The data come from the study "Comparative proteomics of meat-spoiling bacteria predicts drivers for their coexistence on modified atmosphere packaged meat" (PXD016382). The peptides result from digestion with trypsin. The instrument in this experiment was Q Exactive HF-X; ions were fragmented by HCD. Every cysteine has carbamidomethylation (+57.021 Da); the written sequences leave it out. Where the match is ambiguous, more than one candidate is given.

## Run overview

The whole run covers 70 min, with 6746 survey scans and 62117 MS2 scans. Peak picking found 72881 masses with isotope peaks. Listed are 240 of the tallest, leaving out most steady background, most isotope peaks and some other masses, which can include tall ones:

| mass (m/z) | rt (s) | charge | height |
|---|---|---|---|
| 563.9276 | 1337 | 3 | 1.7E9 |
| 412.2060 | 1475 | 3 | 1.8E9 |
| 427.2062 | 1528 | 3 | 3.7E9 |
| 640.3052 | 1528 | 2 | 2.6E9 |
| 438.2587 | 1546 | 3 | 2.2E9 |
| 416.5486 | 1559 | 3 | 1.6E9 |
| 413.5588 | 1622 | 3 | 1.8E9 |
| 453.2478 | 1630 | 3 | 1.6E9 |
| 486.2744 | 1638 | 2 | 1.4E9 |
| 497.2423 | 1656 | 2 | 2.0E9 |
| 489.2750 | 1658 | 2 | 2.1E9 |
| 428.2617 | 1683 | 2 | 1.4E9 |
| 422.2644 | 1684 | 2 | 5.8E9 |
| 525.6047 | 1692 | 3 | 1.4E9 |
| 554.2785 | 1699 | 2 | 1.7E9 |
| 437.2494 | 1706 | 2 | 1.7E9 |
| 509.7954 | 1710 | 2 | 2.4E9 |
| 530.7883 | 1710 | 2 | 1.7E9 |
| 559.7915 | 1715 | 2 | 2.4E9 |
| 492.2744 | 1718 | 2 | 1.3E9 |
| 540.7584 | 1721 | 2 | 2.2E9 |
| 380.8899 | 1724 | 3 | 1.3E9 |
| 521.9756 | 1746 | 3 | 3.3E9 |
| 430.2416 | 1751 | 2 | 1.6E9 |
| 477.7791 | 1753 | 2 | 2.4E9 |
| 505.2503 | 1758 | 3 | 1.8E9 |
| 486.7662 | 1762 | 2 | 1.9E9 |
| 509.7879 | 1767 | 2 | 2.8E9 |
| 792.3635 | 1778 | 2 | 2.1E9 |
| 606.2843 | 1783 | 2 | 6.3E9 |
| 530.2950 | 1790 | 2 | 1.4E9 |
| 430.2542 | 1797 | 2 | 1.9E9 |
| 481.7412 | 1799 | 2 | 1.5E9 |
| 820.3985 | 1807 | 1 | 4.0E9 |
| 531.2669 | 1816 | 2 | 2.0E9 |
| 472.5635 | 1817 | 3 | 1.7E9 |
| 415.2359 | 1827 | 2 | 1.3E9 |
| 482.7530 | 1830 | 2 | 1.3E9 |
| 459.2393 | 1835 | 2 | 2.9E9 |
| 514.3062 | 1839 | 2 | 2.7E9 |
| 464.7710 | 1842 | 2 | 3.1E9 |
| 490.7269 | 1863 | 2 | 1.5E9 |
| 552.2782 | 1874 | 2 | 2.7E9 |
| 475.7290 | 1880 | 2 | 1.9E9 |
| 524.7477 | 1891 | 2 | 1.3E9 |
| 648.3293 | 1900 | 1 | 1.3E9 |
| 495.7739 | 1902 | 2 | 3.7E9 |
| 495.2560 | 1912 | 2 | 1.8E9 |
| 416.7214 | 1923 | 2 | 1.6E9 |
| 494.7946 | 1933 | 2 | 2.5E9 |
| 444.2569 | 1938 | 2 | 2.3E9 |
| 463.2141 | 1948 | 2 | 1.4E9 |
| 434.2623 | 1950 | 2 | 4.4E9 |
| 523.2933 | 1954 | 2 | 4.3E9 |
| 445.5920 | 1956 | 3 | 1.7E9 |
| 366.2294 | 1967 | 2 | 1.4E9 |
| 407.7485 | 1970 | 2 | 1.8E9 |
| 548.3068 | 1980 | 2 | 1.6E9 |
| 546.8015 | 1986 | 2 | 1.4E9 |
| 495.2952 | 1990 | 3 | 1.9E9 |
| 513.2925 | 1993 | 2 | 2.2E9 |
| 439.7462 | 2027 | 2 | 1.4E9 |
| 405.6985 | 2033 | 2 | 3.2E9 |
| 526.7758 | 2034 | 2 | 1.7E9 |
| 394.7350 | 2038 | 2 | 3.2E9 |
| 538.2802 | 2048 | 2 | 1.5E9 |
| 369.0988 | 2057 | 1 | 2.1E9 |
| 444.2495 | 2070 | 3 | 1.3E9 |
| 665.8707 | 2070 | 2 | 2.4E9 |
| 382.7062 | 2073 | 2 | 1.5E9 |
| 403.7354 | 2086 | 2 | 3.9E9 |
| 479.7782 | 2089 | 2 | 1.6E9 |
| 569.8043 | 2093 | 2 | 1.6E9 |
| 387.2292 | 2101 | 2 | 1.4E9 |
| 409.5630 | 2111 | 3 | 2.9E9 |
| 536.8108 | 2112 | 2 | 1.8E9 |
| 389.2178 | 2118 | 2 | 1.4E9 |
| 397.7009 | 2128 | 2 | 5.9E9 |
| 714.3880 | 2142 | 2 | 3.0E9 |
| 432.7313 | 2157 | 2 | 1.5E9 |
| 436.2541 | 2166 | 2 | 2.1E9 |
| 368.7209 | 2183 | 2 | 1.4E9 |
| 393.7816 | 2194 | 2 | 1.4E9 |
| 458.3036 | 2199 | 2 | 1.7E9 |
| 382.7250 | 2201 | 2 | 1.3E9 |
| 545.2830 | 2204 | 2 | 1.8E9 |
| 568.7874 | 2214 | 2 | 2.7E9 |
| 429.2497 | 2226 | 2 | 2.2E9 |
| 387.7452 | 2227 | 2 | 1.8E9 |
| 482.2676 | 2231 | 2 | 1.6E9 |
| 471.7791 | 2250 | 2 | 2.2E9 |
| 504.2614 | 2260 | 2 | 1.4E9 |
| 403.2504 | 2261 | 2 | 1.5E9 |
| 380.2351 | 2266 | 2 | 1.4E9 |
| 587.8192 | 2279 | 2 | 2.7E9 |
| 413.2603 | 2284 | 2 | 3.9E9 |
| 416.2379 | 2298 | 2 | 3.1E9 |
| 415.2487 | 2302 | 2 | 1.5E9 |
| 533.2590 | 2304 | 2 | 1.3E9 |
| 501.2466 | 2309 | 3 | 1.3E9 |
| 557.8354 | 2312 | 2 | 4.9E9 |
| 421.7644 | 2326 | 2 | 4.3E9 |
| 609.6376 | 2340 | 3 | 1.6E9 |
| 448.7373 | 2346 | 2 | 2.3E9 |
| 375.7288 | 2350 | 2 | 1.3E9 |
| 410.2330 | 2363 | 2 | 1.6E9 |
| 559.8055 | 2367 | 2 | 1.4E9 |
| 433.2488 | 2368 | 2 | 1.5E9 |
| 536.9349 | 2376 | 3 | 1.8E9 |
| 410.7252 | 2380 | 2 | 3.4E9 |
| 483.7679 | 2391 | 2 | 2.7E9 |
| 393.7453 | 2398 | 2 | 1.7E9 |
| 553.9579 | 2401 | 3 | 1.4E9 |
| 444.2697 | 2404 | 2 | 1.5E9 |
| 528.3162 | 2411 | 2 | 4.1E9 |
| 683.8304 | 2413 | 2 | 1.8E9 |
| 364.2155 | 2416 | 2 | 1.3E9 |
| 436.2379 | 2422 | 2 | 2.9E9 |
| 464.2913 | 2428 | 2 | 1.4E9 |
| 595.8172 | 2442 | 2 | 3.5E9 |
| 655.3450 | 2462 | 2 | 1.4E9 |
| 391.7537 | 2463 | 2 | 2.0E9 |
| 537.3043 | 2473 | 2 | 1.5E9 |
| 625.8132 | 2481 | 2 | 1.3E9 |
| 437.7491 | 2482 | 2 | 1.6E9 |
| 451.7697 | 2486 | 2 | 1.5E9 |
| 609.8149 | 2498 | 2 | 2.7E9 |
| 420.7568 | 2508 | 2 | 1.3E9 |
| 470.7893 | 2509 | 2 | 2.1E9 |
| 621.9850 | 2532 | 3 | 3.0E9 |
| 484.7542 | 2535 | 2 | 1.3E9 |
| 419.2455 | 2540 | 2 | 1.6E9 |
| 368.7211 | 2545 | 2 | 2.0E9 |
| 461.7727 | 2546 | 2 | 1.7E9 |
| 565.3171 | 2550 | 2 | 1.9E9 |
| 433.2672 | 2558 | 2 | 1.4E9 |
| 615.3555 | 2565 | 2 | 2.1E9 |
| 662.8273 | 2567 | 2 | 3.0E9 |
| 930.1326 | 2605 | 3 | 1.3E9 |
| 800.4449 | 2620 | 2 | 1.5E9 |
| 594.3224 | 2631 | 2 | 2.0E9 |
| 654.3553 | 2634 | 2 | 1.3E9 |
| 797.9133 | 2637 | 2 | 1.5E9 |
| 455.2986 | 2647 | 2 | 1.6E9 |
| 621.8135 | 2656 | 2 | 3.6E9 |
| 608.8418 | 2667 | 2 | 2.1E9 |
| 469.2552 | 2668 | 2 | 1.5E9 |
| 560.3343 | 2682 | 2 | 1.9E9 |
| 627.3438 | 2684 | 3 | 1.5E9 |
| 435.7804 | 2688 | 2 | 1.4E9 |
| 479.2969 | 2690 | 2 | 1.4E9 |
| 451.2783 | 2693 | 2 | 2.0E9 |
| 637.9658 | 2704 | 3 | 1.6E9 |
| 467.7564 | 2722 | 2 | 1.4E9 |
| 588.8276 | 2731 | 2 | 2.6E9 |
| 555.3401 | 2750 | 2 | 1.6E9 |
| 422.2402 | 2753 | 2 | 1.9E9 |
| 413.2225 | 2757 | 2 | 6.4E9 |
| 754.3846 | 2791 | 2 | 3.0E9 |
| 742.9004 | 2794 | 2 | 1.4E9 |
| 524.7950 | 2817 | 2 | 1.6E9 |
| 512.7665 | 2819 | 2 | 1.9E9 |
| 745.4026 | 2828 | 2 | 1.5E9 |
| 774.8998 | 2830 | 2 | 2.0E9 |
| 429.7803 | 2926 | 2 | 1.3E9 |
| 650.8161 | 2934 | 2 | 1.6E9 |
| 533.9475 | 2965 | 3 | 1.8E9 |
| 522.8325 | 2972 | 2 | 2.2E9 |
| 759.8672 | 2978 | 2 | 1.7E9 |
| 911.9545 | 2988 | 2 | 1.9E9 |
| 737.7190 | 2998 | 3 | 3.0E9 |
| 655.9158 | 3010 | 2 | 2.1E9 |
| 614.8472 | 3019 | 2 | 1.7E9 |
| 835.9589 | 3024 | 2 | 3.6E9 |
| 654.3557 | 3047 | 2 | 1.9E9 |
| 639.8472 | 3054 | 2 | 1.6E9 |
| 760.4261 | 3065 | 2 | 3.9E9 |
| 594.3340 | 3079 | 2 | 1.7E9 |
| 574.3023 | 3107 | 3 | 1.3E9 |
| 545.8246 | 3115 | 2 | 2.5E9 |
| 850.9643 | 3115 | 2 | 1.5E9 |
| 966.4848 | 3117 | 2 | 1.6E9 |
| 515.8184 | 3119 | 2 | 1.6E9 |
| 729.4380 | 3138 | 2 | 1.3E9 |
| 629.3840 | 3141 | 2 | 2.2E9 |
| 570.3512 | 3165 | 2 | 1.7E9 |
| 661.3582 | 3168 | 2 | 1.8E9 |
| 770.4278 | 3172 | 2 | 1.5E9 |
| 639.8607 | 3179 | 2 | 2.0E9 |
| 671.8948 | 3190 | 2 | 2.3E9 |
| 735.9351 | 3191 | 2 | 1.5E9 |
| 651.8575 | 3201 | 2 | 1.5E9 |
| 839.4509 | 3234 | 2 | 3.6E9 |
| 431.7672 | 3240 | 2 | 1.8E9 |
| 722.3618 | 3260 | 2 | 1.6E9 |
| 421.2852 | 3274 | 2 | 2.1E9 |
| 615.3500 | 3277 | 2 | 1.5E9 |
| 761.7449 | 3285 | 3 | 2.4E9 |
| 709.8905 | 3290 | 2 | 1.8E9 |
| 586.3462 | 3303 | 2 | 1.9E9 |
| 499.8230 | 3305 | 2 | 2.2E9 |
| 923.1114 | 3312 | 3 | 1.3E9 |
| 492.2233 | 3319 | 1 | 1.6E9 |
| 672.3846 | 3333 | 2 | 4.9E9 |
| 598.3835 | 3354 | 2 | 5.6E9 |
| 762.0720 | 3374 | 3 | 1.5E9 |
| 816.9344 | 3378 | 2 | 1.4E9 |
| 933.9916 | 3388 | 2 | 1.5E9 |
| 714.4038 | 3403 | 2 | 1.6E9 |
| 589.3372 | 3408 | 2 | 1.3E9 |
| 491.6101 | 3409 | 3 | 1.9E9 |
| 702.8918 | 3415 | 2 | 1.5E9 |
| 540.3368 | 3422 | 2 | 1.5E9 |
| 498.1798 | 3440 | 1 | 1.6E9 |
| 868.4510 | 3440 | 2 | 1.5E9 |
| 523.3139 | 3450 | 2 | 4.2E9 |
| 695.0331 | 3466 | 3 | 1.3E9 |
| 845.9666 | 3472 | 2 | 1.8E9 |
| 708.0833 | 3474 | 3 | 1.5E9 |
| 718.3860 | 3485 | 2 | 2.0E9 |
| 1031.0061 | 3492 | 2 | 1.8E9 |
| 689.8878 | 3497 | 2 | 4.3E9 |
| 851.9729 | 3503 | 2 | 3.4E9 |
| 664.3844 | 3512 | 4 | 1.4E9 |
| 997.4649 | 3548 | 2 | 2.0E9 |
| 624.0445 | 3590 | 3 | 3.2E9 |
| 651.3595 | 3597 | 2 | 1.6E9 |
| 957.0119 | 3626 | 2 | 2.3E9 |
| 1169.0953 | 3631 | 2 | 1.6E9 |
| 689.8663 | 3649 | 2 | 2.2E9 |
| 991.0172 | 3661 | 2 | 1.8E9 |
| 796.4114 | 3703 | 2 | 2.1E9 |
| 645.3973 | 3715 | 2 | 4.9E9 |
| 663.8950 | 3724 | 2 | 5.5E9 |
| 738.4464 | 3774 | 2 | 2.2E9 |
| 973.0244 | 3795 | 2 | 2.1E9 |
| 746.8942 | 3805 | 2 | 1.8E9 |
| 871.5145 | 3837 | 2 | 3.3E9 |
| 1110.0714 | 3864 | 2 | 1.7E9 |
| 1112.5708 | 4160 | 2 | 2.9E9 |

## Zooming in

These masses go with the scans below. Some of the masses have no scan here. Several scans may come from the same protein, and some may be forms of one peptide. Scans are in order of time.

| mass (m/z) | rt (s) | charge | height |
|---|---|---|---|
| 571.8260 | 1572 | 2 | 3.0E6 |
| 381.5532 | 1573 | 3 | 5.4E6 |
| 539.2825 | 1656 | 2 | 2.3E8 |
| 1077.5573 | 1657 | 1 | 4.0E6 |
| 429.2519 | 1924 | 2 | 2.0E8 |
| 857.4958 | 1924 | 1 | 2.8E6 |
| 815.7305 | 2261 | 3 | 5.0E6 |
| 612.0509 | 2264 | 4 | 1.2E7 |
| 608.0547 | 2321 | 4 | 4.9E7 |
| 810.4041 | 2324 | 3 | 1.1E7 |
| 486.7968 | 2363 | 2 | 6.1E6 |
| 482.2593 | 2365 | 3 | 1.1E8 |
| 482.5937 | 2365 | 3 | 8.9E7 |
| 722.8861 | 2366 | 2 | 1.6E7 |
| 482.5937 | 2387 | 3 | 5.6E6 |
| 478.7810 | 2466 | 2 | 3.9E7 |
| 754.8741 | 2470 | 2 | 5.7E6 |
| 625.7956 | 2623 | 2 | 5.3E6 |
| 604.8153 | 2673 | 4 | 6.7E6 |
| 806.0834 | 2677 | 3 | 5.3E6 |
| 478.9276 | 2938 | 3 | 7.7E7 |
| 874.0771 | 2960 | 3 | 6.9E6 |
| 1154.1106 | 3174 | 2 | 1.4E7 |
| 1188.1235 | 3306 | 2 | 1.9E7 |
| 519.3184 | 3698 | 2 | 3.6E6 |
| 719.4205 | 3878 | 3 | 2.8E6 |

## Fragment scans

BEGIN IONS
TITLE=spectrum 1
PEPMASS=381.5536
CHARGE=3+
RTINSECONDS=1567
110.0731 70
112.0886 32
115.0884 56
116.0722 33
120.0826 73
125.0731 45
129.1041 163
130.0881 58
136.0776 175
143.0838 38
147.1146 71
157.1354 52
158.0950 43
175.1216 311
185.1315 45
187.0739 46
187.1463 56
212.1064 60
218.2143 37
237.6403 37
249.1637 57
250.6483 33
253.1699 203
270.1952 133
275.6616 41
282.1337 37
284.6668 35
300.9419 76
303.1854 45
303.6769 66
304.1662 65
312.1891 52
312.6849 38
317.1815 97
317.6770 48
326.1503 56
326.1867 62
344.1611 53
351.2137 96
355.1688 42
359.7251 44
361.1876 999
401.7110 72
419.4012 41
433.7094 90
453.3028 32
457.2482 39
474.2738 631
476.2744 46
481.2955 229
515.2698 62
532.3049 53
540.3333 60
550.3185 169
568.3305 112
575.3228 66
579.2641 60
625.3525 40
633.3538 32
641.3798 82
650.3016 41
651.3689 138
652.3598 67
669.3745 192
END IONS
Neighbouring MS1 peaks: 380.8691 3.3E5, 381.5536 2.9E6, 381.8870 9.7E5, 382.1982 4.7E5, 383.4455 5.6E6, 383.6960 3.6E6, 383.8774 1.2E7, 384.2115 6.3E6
Candidates, best first: {"LRPNSTIGER": "99%"}
From: Bifunctional protein GlmU (glmU, A0AAW8R9D3)
Peak identities: y(1) (175.1216); y(2) (304.1662); y(3) (361.1876); y(4) (474.2738); y(4)^2+ (237.6403); y(5) (575.3228); b(2) (270.1952); b(4) (481.2955); b(5) (568.3305); b(5)^2+ (284.6668); b(6) (669.3745); y(1)-NH3 (158.0950); y(3)-NH3 (344.1611); y(4)-NH3 (457.2482); b(2)-NH3 (253.1699); b(5)-H2O (550.3185); b(5)-H2O^2+ (275.6616); b(6)-H2O (651.3689); b(6)-H2O^2+ (326.1867); a(4) (453.3028); a(5) (540.3333); a(6) (641.3798); int(GE) (187.0739); int(PN) (212.1064); Imm-R-NH3 (112.0886)

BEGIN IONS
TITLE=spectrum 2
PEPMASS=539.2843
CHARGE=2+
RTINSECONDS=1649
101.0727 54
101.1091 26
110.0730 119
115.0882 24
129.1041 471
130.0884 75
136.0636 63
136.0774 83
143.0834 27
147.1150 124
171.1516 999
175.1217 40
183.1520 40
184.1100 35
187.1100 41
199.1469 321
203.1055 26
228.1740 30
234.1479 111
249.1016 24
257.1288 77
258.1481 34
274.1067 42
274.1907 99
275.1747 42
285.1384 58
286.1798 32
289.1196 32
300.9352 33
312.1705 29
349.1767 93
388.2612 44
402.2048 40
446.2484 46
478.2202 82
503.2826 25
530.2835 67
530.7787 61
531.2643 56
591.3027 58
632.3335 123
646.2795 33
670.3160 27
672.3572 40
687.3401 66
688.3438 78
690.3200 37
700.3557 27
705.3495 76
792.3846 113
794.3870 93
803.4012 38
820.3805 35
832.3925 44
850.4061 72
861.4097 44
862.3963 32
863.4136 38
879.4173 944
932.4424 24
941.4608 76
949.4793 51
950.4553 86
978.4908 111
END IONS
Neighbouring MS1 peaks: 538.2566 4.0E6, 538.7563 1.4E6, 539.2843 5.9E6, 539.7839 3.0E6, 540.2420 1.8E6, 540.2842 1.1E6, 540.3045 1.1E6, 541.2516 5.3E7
Candidates, best first: {"VVSSNLEDSK": "99%"}
From: Bifunctional protein GlmU (glmU, A0AAW8R9D3)
Peak identities: y(1) (147.1150); y(2) (234.1479); y(3) (349.1767); y(4) (478.2202); y(5) (591.3027); y(6) (705.3495); y(7) (792.3846); y(8) (879.4173); y(9) (978.4908); b(2) (199.1469); b(3) (286.1798); y(1)-H2O (129.1041); y(1)-NH3 (130.0884); y(6)-H2O (687.3401); y(8)-H2O (861.4097); y(8)-NH3 (862.3963); a(2) (171.1516); int(VS) (187.1100); int(SSN) (289.1196); int(SSNL) (402.2048); Imm-K (101.1091)

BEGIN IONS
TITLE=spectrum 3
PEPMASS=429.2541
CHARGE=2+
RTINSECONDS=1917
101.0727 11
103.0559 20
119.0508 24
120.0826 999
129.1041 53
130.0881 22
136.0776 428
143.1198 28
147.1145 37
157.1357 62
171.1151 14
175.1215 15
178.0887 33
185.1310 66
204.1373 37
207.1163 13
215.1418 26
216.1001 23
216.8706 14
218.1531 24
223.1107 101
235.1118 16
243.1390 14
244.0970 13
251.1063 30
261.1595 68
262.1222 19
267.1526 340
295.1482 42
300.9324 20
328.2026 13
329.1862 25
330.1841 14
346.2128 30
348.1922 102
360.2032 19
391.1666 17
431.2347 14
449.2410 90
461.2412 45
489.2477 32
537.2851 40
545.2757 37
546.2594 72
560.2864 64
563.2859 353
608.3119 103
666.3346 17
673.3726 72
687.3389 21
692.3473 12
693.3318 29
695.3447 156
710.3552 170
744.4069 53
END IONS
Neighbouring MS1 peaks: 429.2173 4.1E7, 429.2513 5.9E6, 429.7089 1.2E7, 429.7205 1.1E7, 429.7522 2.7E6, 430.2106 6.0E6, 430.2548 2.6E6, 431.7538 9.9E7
Candidates, best first: {"IALAEANR": "90%"}
From: Bifunctional protein GlmU (glmU, A0AAW8R9D3)
Peak identities: y(1) (175.1215); y(3) (360.2032); y(4) (489.2477); y(5) (560.2864); y(6) (673.3726); y(7) (744.4069); b(2) (185.1310); a(2) (157.1357)
Further peaks fit a co-eluting peptide: YSFDQAK (2+), giving y(1) (147.1145); y(2) (218.1531); b(2) (251.1063); y(3) (346.2128); y(4) (461.2412); y(5) (608.3119); y(6) (695.3447)

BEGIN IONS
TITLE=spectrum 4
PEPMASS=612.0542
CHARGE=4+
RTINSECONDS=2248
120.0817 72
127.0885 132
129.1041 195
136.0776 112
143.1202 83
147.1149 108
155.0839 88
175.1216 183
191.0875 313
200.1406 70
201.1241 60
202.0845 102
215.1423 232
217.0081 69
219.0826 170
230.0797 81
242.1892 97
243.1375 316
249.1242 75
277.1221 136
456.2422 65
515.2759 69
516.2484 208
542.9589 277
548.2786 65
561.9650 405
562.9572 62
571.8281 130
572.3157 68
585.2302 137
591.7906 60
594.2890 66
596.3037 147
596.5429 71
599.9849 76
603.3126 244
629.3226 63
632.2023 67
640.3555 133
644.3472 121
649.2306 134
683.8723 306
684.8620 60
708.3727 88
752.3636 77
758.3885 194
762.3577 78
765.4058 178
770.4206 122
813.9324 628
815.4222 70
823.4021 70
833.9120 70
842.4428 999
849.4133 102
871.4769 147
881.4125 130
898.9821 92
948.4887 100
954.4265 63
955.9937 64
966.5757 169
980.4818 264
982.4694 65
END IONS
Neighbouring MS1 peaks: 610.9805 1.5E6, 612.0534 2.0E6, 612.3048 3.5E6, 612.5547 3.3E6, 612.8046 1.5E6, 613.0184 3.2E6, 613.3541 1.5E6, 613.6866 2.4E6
Candidates, best first: {"M[Oxidation]ANDSNIGPYSHLRPNSTIGER": "99%"}
From: Bifunctional protein GlmU (glmU, A0AAW8R9D3)
Peak identities: y(1) (175.1216); y(9)^2+ (515.2759); y(10)^2+ (571.8281); y(11)^2+ (640.3555); y(12)^2+ (683.8723); y(13)^2+ (765.4058); y(14)^2+ (813.9324); y(14)^3+ (542.9589); y(15)^2+ (842.4428); y(15)^3+ (561.9650); y(16)^2+ (898.9821); b(2) (219.0826); b(6) (649.2306); y(6)-H2O (644.3472); y(7)-H2O (758.3885); b(2)-CH4SO (155.0839); b(6)-CH4SO (585.2302); b(6)-NH3 (632.2023); a(2) (191.0875); int(SN) (202.0845); int(TI) (215.1423); int(ND) (230.0797); Imm-Y (136.0776)

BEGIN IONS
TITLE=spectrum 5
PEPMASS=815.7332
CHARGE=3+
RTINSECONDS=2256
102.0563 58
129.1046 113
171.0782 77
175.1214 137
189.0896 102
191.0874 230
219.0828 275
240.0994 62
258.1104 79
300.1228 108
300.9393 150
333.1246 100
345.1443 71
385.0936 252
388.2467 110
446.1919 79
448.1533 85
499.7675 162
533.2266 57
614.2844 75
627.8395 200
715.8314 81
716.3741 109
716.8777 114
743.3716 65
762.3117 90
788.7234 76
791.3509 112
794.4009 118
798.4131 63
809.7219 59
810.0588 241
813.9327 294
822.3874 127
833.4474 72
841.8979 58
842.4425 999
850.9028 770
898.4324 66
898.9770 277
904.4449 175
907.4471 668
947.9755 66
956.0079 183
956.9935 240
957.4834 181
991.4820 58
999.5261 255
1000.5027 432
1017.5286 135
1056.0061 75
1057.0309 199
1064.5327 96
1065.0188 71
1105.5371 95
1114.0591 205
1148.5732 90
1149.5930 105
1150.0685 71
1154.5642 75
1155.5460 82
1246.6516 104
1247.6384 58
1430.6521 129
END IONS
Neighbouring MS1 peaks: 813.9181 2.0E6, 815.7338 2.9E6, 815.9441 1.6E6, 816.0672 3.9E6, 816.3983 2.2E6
Same neutral mass as scan 4, in a different charge state and at about the same time. The peaks in common include scan 4's b(2), y(1), y(14)^2+, y(15)^2+ and y(16)^2+.
Candidates, best first: {"M[Oxidation]ANDSNIGPYSHLRPNSTIGER": "90%", "TSEQSVIGCNDHTLVTEADGRR": "5%"}
More than one sequence is compatible with the scan.
From: Bifunctional protein GlmU (glmU, A0AAW8R9D3)
Peak identities (top candidate): y(1) (175.1214); y(14)^2+ (813.9327); y(15)^2+ (842.4425); y(16)^2+ (898.9770); y(17)^2+ (956.0079); y(18)^2+ (999.5261); y(19)^2+ (1057.0309); y(20)^2+ (1114.0591); y(21)^2+ (1149.5930); b(2) (219.0828); b(3) (333.1246); b(4) (448.1533); b(7) (762.3117); y(15)-H2O^2+ (833.4474); y(20)-NH3^2+ (1105.5371); a(2) (191.0874); precursor-CH4SO^3+ (794.4009); precursor-H2O^3+ (809.7219); precursor-NH3^3+ (810.0588); Imm-E (102.0563)

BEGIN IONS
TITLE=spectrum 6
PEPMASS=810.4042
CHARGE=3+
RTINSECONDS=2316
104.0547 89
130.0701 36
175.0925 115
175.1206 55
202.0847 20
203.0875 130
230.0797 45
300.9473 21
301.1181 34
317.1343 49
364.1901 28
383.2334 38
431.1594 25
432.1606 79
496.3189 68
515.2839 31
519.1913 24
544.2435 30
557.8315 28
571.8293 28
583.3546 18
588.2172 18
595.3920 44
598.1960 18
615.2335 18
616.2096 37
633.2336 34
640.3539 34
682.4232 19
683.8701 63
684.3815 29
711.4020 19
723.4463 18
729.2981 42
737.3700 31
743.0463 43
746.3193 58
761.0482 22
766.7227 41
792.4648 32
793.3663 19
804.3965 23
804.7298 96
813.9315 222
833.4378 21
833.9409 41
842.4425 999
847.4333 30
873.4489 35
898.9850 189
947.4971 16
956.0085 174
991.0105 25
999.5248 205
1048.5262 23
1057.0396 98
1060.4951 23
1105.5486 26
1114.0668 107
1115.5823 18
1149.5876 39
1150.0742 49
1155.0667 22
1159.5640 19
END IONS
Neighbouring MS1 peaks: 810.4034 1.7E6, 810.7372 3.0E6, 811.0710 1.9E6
Relative to scan 5, this peptide measures about 15.99 Da lighter. Recurring here: that scan's y(14)^2+, y(15)^2+, y(16)^2+, y(17)^2+, y(18)^2+, y(19)^2+, y(20)^2+ and y(21)^2+. Moved by the same mass: scan 5's b(3) to 317.1343, b(4) to 432.1606, b(7) to 746.3193.
Candidates, best first: {"MANDSNIGPYSHLRPNSTIGER": "99%"}
From: Bifunctional protein GlmU (glmU, A0AAW8R9D3)
Peak identities: y(1) (175.1206); y(8) (873.4489); y(9)^2+ (515.2839); y(10)^2+ (571.8293); y(11)^2+ (640.3539); y(12)^2+ (683.8701); y(14)^2+ (813.9315); y(15)^2+ (842.4425); y(16)^2+ (898.9850); y(17)^2+ (956.0085); y(18)^2+ (999.5248); y(19)^2+ (1057.0396); y(20)^2+ (1114.0668); y(20)^3+ (743.0463); y(21)^2+ (1149.5876); y(21)^3+ (766.7227); b(2) (203.0875); b(3) (317.1343); b(4) (432.1606); b(5) (519.1913); b(6) (633.2336); b(7) (746.3193); y(15)-H2O^2+ (833.4378); y(15)-NH3^2+ (833.9409); y(17)-NH3^2+ (947.4971); y(18)-NH3^2+ (991.0105); y(19)-NH3^2+ (1048.5262); y(20)-NH3^2+ (1105.5486); b(6)-H2O (615.2335); b(6)-NH3 (616.2096); b(7)-NH3 (729.2981); a(2) (175.0925); precursor-H2O^3+ (804.3965); precursor-NH3^3+ (804.7298); int(SN) (202.0847); int(ND) (230.0797); int(AND) (301.1181); int(NDSN) (431.1594); Imm-M (104.0547)

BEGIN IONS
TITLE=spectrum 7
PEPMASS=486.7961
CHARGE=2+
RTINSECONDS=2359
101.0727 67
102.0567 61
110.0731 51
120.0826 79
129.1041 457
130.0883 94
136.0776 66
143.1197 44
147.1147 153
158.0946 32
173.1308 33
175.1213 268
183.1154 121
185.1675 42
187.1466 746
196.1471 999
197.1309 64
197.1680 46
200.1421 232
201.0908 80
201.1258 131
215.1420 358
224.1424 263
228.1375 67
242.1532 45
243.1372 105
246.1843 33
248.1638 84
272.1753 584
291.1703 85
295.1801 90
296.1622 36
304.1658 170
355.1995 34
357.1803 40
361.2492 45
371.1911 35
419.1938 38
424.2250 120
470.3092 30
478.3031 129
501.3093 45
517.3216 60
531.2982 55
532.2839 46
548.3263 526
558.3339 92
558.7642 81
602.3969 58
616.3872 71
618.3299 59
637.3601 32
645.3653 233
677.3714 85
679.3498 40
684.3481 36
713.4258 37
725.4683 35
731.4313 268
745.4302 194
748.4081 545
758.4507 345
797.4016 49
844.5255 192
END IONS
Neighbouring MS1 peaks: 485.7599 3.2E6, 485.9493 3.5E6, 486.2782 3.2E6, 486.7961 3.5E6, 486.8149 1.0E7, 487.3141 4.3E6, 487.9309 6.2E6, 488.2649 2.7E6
Candidates, best first: {"TIISGPISGK": "99%"}
From: ATP synthase subunit a (atpB, A0A2R7ZZ38)
Peak identities: y(1) (147.1147); y(3) (291.1703); y(5) (501.3093); y(6) (558.3339); y(7) (645.3653); y(8) (758.4507); b(2) (215.1420); y(1)-H2O (129.1041); y(1)-NH3 (130.0883); y(5)-H2O^2+ (242.1532); b(2)-H2O (197.1309); a(2) (187.1466); int(ISGP) (355.1995)
Further peaks fit a co-eluting peptide: KLELQLTK (2+), giving y(2) (248.1638); y(3) (361.2492); y(5) (602.3969); b(6) (725.4683); y(7) (844.5255)

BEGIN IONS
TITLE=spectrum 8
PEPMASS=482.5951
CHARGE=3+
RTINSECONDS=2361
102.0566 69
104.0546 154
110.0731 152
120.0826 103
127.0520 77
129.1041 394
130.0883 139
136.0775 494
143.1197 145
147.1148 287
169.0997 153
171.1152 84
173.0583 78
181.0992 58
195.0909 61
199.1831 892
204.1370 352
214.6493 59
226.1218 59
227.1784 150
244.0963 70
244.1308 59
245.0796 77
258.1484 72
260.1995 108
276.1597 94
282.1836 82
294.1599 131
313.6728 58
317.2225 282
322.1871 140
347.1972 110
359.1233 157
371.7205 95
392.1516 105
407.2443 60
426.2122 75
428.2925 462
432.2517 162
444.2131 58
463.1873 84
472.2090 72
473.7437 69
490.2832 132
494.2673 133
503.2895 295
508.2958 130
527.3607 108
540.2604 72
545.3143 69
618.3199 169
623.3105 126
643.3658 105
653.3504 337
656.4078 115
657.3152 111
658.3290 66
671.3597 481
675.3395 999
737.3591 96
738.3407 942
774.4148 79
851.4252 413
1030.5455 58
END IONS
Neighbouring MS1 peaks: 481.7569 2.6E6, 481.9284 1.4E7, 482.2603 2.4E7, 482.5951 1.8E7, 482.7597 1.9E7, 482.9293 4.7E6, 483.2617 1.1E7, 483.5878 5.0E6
Candidates, best first: {"VGHLTYVGDADLGK as its M+1 isotope": "99%"}
From: Bifunctional protein GlmU (glmU, A0AAW8R9D3)
Peak identities: y(1) (147.1148); y(2) (204.1370); y(3) (317.2225); y(4) (432.2517); y(5) (503.2895); y(6) (618.3199); y(7) (675.3395); y(8) (774.4148); b(3) (294.1599); b(4) (407.2443); b(5) (508.2958); b(6) (671.3597); y(1)-NH3 (130.0883); b(5)-H2O (490.2832); b(6)-H2O (653.3504); a(2) (129.1041); a(6) (643.3658); int(LG-CO) (143.1197); int(LG) (171.1152); int(GD) (173.0583); int(GH) (195.0909); int(GDA) (244.0963); int(GDAD) (359.1233); Imm-H (110.0731); Imm-Y (136.0775)

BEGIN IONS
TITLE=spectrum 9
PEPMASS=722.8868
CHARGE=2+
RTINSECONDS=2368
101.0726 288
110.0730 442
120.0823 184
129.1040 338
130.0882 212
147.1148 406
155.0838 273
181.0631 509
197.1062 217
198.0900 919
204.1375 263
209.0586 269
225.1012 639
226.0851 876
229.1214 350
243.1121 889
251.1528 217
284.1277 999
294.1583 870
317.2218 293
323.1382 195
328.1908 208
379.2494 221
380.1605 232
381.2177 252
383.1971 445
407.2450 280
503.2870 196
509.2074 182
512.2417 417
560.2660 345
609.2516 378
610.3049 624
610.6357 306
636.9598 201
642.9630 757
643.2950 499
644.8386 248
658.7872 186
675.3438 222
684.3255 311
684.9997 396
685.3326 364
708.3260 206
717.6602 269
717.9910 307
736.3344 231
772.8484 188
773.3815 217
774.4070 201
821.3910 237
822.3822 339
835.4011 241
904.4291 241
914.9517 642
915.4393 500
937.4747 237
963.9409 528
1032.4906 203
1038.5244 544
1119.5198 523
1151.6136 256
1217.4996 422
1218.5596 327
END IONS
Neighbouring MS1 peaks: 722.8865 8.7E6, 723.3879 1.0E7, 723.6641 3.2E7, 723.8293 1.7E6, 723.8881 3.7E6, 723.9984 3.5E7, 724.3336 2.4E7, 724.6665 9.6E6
Candidates, best first: {"VGHLTYVGDADLGK": "99%"}
From: Bifunctional protein GlmU (glmU, A0AAW8R9D3)
Peak identities: y(1) (147.1148); y(2) (204.1375); y(3) (317.2218); y(5) (503.2870); y(7) (675.3438); y(8) (774.4070); y(9) (937.4747); y(10) (1038.5244); y(11) (1151.6136); y(12)^2+ (644.8386); b(3) (294.1583); b(4) (407.2450); y(1)-NH3 (130.0882); a(2) (129.1040); a(4) (379.2494); Imm-H (110.0730)

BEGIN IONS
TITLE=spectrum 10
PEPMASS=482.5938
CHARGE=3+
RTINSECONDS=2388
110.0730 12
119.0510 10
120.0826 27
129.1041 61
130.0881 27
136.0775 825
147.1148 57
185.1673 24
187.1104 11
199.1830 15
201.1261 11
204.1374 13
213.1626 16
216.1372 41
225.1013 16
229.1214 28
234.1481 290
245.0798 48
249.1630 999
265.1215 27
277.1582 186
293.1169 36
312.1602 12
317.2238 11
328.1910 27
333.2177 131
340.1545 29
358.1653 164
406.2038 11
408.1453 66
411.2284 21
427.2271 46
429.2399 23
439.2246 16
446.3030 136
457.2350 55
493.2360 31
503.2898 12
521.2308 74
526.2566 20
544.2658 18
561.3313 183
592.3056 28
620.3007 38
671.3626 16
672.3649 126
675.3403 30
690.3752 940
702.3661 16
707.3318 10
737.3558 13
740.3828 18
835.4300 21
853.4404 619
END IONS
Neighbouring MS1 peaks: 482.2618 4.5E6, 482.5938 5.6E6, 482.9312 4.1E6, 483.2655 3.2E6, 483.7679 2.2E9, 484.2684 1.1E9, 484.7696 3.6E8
Candidates, best first: {"VGHLTYVGDADLGK as its M+1 isotope": "90%"}
From: Bifunctional protein GlmU (glmU, A0AAW8R9D3)
Peak identities: y(1) (147.1148); y(2) (204.1374); y(3) (317.2238); y(5) (503.2898); y(7) (675.3403); b(6) (671.3626); y(1)-NH3 (130.0881); y(2)-NH3 (187.1104); a(2) (129.1041); Imm-H (110.0730); Imm-Y (136.0775); b(6) 13C (672.3649)

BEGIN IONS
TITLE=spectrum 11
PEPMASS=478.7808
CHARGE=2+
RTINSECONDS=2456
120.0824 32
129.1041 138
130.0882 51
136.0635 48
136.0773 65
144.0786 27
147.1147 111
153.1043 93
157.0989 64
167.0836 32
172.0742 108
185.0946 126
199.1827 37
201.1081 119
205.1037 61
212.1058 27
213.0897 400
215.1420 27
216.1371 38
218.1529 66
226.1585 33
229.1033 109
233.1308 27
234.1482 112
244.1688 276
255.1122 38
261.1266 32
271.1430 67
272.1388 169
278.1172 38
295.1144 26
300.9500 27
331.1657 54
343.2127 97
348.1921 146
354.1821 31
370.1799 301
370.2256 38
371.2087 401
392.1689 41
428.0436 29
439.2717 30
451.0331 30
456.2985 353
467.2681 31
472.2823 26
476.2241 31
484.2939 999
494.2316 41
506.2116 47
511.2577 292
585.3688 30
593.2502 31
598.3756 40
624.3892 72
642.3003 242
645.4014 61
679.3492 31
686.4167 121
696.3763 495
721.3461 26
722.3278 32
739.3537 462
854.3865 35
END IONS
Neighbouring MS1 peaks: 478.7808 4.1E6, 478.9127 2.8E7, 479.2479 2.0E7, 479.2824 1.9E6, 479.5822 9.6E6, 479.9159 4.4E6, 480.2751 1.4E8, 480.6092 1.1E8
Candidates, best first: {"NGVTLIDPK": "60%", "NGVTLLDPK": "30%"}
The I/L forms fit the peaks equally well.
From: Bifunctional protein GlmU (glmU, A0AAW8R9D3)
Peak identities (top candidate): y(1) (147.1147); y(2) (244.1688); y(4) (472.2823); y(5) (585.3688); y(6) (686.4167); b(2) (172.0742); b(3) (271.1430); y(1)-H2O (129.1041); y(1)-NH3 (130.0882); y(2)-H2O (226.1585); b(4)-H2O (354.1821); b(5)-H2O (467.2681); a(2) (144.0786)
Further peaks fit a co-eluting peptide: RDVLPDPMYNSK (3+), giving y(2) (234.1482); b(2) (272.1388); y(3) (348.1921); b(3) (371.2087); b(4) (484.2939); y(4) (511.2577); y(5) (642.3003); b(6) (696.3763); y(6) (739.3537); y(7) (854.3865)

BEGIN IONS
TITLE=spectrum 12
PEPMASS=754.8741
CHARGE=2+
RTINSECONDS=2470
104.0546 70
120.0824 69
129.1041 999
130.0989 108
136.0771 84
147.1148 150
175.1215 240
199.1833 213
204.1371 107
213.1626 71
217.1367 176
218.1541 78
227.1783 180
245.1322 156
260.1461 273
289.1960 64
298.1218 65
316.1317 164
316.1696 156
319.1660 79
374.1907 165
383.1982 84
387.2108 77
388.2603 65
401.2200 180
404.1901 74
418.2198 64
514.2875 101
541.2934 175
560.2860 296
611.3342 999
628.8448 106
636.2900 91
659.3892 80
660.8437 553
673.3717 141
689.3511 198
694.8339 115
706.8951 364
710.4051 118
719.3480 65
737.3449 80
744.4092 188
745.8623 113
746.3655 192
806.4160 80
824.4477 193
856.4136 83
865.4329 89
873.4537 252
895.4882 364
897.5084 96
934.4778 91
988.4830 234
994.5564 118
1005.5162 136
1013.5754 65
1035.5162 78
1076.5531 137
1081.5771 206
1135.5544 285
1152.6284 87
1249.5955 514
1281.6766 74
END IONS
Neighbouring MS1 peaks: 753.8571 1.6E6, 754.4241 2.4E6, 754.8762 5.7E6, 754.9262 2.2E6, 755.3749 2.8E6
Candidates, best first: {"MKNFDEALGVNDR": "99%"}
From: Bifunctional protein GlmU (glmU, A0AAW8R9D3)
Peak identities: y(1) (175.1215); y(3) (404.1901); y(5) (560.2860); y(6) (673.3717); y(7) (744.4092); y(8) (873.4537); y(9) (988.4830); y(10) (1135.5544); y(11) (1249.5955); y(12)^2+ (689.3511); b(2) (260.1461); b(3) (374.1907); b(5) (636.2900); precursor-H2O^2+ (745.8623); precursor-NH3^2+ (746.3655); Imm-M (104.0546); Imm-F (120.0824)
Further peaks fit a co-eluting peptide: ILEGTVANVPPQGGR (2+), giving b(2) (227.1783); y(6) (611.3342); y(7) (710.4051); y(8) (824.4477); y(9) (895.4882); y(10) (994.5564); y(12) (1152.6284); y(13) (1281.6766)

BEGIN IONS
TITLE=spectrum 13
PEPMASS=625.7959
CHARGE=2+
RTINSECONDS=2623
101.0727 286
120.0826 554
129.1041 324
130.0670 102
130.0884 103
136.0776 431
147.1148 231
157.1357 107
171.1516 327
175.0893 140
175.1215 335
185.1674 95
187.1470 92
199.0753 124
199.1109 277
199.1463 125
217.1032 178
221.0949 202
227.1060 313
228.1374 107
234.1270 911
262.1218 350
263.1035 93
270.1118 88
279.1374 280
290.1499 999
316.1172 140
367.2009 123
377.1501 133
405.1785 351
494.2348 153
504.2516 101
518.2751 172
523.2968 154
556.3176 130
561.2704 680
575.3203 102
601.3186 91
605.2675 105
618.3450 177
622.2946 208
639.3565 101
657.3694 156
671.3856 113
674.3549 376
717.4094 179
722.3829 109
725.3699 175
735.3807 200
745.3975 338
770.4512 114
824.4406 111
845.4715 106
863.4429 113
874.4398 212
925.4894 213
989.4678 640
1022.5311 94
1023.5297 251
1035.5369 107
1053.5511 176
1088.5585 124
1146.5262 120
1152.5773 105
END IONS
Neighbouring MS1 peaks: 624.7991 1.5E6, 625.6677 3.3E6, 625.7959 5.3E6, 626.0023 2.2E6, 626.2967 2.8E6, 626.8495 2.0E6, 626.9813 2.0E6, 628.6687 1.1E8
Candidates, best first: {"NFDEALGVN[Deamidated]DR": "99%"}
From: Bifunctional protein GlmU (glmU, A0AAW8R9D3)
Peak identities: y(1) (175.1215); y(2) (290.1499); y(3) (405.1785); y(4) (504.2516); y(5) (561.2704); y(6) (674.3549); y(7) (745.3975); y(8) (874.4398); y(9) (989.4678); b(2) (262.1218); b(3) (377.1501); a(2) (234.1270); int(DEA) (316.1172); Imm-F (120.0826)

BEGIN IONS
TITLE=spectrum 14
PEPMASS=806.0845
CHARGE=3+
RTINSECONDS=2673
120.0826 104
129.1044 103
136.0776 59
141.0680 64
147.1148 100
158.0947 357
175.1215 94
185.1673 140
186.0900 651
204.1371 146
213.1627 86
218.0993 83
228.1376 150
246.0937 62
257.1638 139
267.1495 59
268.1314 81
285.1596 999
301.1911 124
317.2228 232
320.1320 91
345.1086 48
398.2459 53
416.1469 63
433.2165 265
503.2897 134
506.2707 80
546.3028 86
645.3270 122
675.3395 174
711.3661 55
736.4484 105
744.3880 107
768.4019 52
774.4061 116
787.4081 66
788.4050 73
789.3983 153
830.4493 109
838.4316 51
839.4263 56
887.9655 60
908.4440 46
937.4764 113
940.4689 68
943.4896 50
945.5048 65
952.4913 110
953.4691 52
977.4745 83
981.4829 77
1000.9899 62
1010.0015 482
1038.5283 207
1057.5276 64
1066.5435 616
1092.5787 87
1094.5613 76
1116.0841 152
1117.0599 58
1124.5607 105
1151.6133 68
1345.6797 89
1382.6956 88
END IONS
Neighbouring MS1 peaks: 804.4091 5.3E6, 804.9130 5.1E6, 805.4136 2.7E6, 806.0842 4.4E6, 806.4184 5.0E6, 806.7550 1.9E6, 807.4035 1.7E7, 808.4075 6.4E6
Compared with scan 9, the neutral mass is about 971.47 Da heavier. Recurring here: that scan's y(2), y(3), y(5), y(7), y(8), y(9), y(10) and y(11).
Candidates, best first: {"NAVIDEDSKVGHLTYVGDADLGK": "99%"}
From: Bifunctional protein GlmU (glmU, A0AAW8R9D3)
Peak identities: y(1) (147.1148); y(2) (204.1371); y(3) (317.2228); y(5) (503.2897); y(7) (675.3395); y(8) (774.4061); y(9) (937.4764); y(10) (1038.5283); y(11) (1151.6133); y(16)^2+ (830.4493); y(17)^2+ (887.9655); y(18)^2+ (952.4913); y(19)^2+ (1010.0015); y(20)^2+ (1066.5435); y(20)^3+ (711.3661); y(21)^2+ (1116.0841); y(21)^3+ (744.3880); b(2) (186.0900); b(3) (285.1596); b(4) (398.2459); y(1)-H2O (129.1044); y(18)-H2O^2+ (943.4896); y(19)-H2O^2+ (1000.9899); b(3)-H2O (267.1495); b(3)-NH3 (268.1314); a(2) (158.0947); a(3) (257.1638); int(VI-CO) (185.1673); int(VI) (213.1627); Imm-Y (136.0776)

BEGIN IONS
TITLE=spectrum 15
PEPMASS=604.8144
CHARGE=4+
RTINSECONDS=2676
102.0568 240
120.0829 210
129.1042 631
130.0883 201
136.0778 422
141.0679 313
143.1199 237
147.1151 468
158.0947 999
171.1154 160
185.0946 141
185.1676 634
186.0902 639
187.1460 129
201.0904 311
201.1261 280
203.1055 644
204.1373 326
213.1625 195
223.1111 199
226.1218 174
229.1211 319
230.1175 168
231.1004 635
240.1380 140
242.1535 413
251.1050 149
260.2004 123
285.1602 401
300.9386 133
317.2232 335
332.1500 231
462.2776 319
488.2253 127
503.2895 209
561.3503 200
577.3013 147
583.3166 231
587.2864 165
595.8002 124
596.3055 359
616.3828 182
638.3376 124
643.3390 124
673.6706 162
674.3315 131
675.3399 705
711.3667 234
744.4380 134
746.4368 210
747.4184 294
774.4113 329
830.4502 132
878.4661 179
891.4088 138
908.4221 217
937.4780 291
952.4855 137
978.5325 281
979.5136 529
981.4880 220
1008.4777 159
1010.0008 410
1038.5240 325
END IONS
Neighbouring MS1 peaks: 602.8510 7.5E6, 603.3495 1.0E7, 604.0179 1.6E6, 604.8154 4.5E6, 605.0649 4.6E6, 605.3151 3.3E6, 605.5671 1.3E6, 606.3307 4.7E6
Same neutral mass as scan 14, at another charge and at about the same time. Shared peaks include that scan's y(7), y(8), y(9), y(10), y(16)^2+, y(18)^2+, y(19)^2+ and y(20)^3+.
Candidates, best first: {"NAVIDEDSKVGHLTYVGDADLGK": "99%"}
From: Bifunctional protein GlmU (glmU, A0AAW8R9D3)
Peak identities: y(1) (147.1151); y(2) (204.1373); y(3) (317.2232); y(5) (503.2895); y(7) (675.3399); y(8) (774.4113); y(9) (937.4780); y(10) (1038.5240); y(16)^2+ (830.4502); y(18)^2+ (952.4855); y(19)^2+ (1010.0008); y(19)^3+ (673.6706); y(20)^3+ (711.3667); b(2) (186.0902); b(3) (285.1602); y(1)-H2O (129.1042); y(1)-NH3 (130.0883); a(2) (158.0947); Imm-E (102.0568); Imm-Y (136.0778)

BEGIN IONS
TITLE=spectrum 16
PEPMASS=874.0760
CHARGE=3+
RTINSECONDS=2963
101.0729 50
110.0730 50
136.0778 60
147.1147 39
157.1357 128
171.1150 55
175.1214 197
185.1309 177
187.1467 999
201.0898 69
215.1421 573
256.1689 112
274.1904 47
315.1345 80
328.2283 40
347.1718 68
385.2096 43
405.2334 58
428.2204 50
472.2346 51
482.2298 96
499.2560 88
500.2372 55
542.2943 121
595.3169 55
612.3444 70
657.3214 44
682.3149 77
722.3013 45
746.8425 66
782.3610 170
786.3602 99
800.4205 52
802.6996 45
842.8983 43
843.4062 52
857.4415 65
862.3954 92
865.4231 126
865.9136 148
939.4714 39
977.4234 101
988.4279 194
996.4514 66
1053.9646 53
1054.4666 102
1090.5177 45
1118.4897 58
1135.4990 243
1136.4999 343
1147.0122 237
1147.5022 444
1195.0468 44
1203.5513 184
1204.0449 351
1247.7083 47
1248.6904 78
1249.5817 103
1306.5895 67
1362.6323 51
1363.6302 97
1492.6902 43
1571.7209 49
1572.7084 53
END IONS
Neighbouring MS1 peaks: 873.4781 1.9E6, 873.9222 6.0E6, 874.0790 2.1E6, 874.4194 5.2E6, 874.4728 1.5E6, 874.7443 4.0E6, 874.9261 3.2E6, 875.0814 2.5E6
Candidates, best first: {"TIIGEDCFIGAHSEIN[Deamidated]NCQIGDR": "95%"}
From: Bifunctional protein GlmU (glmU, A0AAW8R9D3)
Peak identities: y(1) (175.1214); y(3) (347.1718); y(7) (862.3954); y(8) (977.4234); y(9) (1090.5177); y(11) (1306.5895); y(14) (1571.7209); y(14)^2+ (786.3602); y(15)^2+ (842.8983); y(17)^2+ (996.4514); y(18)^2+ (1053.9646); y(19)^2+ (1118.4897); y(21)^2+ (1203.5513); y(21)^3+ (802.6996); b(2) (215.1421); b(3) (328.2283); a(2) (187.1467); Imm-Q (101.0729); Imm-H (110.0730); y(15)^2+ 13C (843.4062); y(18)^2+ 13C (1054.4666); y(21)^2+ 13C (1204.0449)

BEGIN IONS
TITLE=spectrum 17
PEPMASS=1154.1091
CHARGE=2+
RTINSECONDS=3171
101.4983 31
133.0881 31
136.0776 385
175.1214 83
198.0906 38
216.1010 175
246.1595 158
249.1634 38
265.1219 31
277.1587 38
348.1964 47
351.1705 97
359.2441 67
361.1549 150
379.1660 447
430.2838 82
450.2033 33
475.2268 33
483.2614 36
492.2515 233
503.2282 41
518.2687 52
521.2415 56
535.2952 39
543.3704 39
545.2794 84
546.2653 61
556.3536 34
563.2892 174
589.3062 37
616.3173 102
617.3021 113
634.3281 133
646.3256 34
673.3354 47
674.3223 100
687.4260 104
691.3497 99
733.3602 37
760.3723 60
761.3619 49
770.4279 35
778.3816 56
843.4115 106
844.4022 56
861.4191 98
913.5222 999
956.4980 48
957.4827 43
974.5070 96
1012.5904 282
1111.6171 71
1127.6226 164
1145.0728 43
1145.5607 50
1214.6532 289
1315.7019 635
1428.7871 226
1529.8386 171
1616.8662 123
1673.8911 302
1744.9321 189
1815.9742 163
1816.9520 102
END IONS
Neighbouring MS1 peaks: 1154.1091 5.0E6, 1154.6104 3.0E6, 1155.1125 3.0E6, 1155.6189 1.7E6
Candidates, best first: {"NTYIAAGSTITSDVPEGSLAIAR": "99%"}
From: Bifunctional protein GlmU (glmU, A0AAW8R9D3)
Peak identities: y(1) (175.1214); y(2) (246.1595); y(3) (359.2441); y(4) (430.2838); y(5) (543.3704); y(7) (687.4260); y(9) (913.5222); y(10) (1012.5904); y(11) (1127.6226); y(12) (1214.6532); y(13) (1315.7019); y(14) (1428.7871); y(15) (1529.8386); y(16) (1616.8662); y(17) (1673.8911); y(18) (1744.9321); y(19) (1815.9742); b(2) (216.1010); b(3) (379.1660); b(4) (492.2515); b(5) (563.2892); b(6) (634.3281); b(7) (691.3497); b(8) (778.3816); b(2)-H2O (198.0906); b(3)-H2O (361.1549); b(4)-NH3 (475.2268); b(5)-H2O (545.2794); b(5)-NH3 (546.2653); b(6)-H2O (616.3173); b(6)-NH3 (617.3021); b(7)-H2O (673.3354); b(7)-NH3 (674.3223); b(8)-H2O (760.3723); b(8)-NH3 (761.3619); b(9)-H2O (861.4191); b(10)-H2O (974.5070); a(3) (351.1705); a(5) (535.2952); int(YI-CO) (249.1634); int(TY) (265.1219); int(YI) (277.1587); int(YIA) (348.1964); Imm-Y (136.0776)

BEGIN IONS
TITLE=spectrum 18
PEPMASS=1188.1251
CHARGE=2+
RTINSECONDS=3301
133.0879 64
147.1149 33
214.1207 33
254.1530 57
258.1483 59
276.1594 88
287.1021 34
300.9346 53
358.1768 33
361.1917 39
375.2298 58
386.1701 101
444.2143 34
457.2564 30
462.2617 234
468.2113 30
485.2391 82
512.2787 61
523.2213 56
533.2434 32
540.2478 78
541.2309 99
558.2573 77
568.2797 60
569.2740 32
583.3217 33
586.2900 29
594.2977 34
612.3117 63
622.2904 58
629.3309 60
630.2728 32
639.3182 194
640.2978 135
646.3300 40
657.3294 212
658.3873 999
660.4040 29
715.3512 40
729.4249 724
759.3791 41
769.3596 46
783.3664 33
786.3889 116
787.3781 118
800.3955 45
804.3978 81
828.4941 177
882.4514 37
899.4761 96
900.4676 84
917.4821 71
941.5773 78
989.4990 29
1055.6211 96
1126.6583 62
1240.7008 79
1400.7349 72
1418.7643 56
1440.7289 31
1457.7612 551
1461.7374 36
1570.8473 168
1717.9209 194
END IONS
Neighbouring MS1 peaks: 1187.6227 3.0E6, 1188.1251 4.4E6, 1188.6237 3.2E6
Candidates, best first: {"ATVGDNVFIGCNANLVAPVSVEK as its M+1 isotope": "99%"}
From: Bifunctional protein GlmU (glmU, A0AAW8R9D3)
Peak identities: y(1) (147.1149); y(2) (276.1594); y(3) (375.2298); y(4) (462.2617); y(6) (658.3873); y(7) (729.4249); y(8) (828.4941); y(9) (941.5773); y(10) (1055.6211); y(11) (1126.6583); y(12) (1240.7008); y(13) (1400.7349); y(14) (1457.7612); y(15) (1570.8473); y(16) (1717.9209); b(5) (444.2143); b(6) (558.2573); b(7) (657.3294); b(8) (804.3978); b(9) (917.4821); y(2)-H2O (258.1483); y(14)-NH3 (1440.7289); b(3)-H2O (254.1530); b(6)-H2O (540.2478); b(6)-NH3 (541.2309); b(7)-H2O (639.3182); b(7)-NH3 (640.2978); b(8)-H2O (786.3889); b(8)-NH3 (787.3781); b(9)-H2O (899.4761); b(9)-NH3 (900.4676); a(7) (629.3309); int(NV) (214.1207); int(GDN) (287.1021); int(NVF) (361.1917); int(VGDN) (386.1701); int(PVSVE) (512.2787)

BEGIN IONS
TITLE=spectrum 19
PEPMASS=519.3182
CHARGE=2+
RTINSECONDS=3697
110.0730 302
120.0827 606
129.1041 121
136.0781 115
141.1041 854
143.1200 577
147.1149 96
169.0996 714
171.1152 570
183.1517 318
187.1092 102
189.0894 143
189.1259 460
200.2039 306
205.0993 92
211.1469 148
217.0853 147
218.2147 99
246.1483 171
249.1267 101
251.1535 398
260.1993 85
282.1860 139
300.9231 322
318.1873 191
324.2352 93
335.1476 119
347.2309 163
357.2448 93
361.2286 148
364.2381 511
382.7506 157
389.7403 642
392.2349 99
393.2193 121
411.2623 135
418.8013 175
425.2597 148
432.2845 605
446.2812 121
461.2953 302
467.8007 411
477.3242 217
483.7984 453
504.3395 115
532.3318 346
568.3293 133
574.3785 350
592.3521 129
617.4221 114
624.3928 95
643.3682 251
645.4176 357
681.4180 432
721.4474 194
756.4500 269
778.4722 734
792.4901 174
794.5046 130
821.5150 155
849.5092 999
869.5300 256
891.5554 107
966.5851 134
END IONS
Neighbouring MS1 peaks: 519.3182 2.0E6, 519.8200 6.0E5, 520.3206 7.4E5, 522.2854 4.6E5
Candidates, best first: {"APIIHLFGLG": "99%"}
From: ATP synthase subunit a (atpB, A0A2R7ZZ38)
Peak identities: y(2) (189.1259); y(3) (246.1483); y(4) (393.2193); y(6) (643.3682); y(7) (756.4500); y(8) (869.5300); y(9) (966.5851); y(9)^2+ (483.7984); b(2) (169.0996); b(3) (282.1860); b(5) (532.3318); b(6) (645.4176); b(7) (792.4901); b(8) (849.5092); b(8)^2+ (425.2597); y(2)-H2O (171.1152); a(2) (141.1041); a(5) (504.3395); a(6) (617.4221); a(8) (821.5150); int(LFG) (318.1873); int(PII) (324.2352); int(IIH) (364.2381); int(PIIH) (461.2953); int(IIHL) (477.3242); int(PIIHL) (574.3785); int(PIIHLF) (721.4474); Imm-H (110.0730); Imm-F (120.0827)

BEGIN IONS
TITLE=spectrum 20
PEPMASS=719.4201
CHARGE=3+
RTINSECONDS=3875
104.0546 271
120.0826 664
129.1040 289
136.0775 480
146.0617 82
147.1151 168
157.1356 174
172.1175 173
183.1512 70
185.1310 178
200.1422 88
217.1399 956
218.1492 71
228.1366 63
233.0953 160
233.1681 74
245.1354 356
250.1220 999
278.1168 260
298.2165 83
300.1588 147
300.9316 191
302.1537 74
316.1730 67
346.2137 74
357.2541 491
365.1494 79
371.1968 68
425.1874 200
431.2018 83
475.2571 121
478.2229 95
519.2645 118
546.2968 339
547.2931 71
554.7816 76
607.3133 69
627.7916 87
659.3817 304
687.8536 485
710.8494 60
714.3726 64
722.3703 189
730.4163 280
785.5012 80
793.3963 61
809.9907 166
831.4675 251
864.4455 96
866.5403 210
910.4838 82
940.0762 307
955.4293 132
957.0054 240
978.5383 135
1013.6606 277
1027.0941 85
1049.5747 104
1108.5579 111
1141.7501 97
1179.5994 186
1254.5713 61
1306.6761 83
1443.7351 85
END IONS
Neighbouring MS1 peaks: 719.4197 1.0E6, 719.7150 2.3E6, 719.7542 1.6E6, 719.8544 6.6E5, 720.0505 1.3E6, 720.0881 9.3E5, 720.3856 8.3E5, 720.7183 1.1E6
Candidates, best first: {"NYFLNSYIKPVSFLLPIK": "90%"}
From: ATP synthase subunit a (atpB, A0A2R7ZZ38)
Peak identities: y(1) (147.1151); y(3) (357.2541); y(9) (1013.6606); y(10) (1141.7501); y(14)^2+ (809.9907); y(15)^2+ (866.5403); y(16)^2+ (940.0762); b(2) (278.1168); b(3) (425.1874); y(1)-H2O (129.1040); a(2) (250.1220); int(NSY) (365.1494); Imm-F (120.0826); Imm-Y (136.0775)
Further peaks fit a co-eluting peptide: MLADIAVHDAAAFTALAEQAK (3+), giving b(2) (245.1354); b(3) (316.1730); y(3) (346.2137); b(4) (431.2018); y(4) (475.2571); y(5) (546.2968); y(6) (659.3817); y(7) (730.4163); y(8) (831.4675); y(9) (978.5383); y(10) (1049.5747); b(11) (1108.5579); b(12) (1179.5994); y(13) (1306.6761); y(14) (1443.7351)

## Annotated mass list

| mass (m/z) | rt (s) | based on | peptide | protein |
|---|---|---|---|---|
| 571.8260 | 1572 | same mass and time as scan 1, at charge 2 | LRPNSTIGER | glmU |
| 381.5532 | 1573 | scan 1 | LRPNSTIGER | glmU |
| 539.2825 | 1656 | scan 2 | VVSSNLEDSK | glmU |
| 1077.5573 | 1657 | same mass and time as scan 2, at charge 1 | VVSSNLEDSK | glmU |
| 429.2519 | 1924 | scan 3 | IALAEANR | glmU |
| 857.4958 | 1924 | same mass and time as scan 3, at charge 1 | IALAEANR | glmU |
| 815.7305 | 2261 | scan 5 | M[Oxidation]ANDSNIGPYSHLRPNSTIGER | glmU |
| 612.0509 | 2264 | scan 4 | M[Oxidation]ANDSNIGPYSHLRPNSTIGER | glmU |
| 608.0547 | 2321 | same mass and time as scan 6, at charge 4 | MANDSNIGPYSHLRPNSTIGER | glmU |
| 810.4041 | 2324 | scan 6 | MANDSNIGPYSHLRPNSTIGER | glmU |
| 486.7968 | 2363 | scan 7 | TIISGPISGK | atpB |
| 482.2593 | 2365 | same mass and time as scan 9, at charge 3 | VGHLTYVGDADLGK | glmU |
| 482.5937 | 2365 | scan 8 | VGHLTYVGDADLGK as its M+1 isotope | glmU |
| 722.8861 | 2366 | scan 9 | VGHLTYVGDADLGK | glmU |
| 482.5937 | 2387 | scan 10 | VGHLTYVGDADLGK as its M+1 isotope | glmU |
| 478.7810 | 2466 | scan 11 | NGVTLIDPK (I or L uncertain) | glmU |
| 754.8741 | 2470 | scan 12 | MKNFDEALGVNDR | glmU |
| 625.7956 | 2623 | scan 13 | NFDEALGVN[Deamidated]DR | glmU |
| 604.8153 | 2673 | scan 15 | NAVIDEDSKVGHLTYVGDADLGK | glmU |
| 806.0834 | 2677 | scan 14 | NAVIDEDSKVGHLTYVGDADLGK | glmU |
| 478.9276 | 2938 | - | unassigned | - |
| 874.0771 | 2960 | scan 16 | TIIGEDCFIGAHSEIN[Deamidated]NCQIGDR | glmU |
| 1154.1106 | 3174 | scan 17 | NTYIAAGSTITSDVPEGSLAIAR | glmU |
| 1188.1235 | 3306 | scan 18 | ATVGDNVFIGCNANLVAPVSVEK as its M+1 isotope | glmU |
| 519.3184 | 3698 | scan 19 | APIIHLFGLG | atpB |
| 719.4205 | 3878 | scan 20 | NYFLNSYIKPVSFLLPIK | atpB |

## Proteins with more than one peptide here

- Scans 1, 2, 3, 4, 5, 6, 8, 9, 10, 11, 12, 13, 14, 15, 16, 17 and 18: 12 peptides of Bifunctional protein GlmU (glmU, A0AAW8R9D3). These scans cover residues 218-238, 251-259, 285-307, 310-341, 352-374 and 395-440 of its 455 residues.
- Scans 7, 19 and 20: 3 peptides of ATP synthase subunit a (atpB, A0A2R7ZZ38). These scans cover residues 5-14, 61-70 and 139-156 of its 238 residues.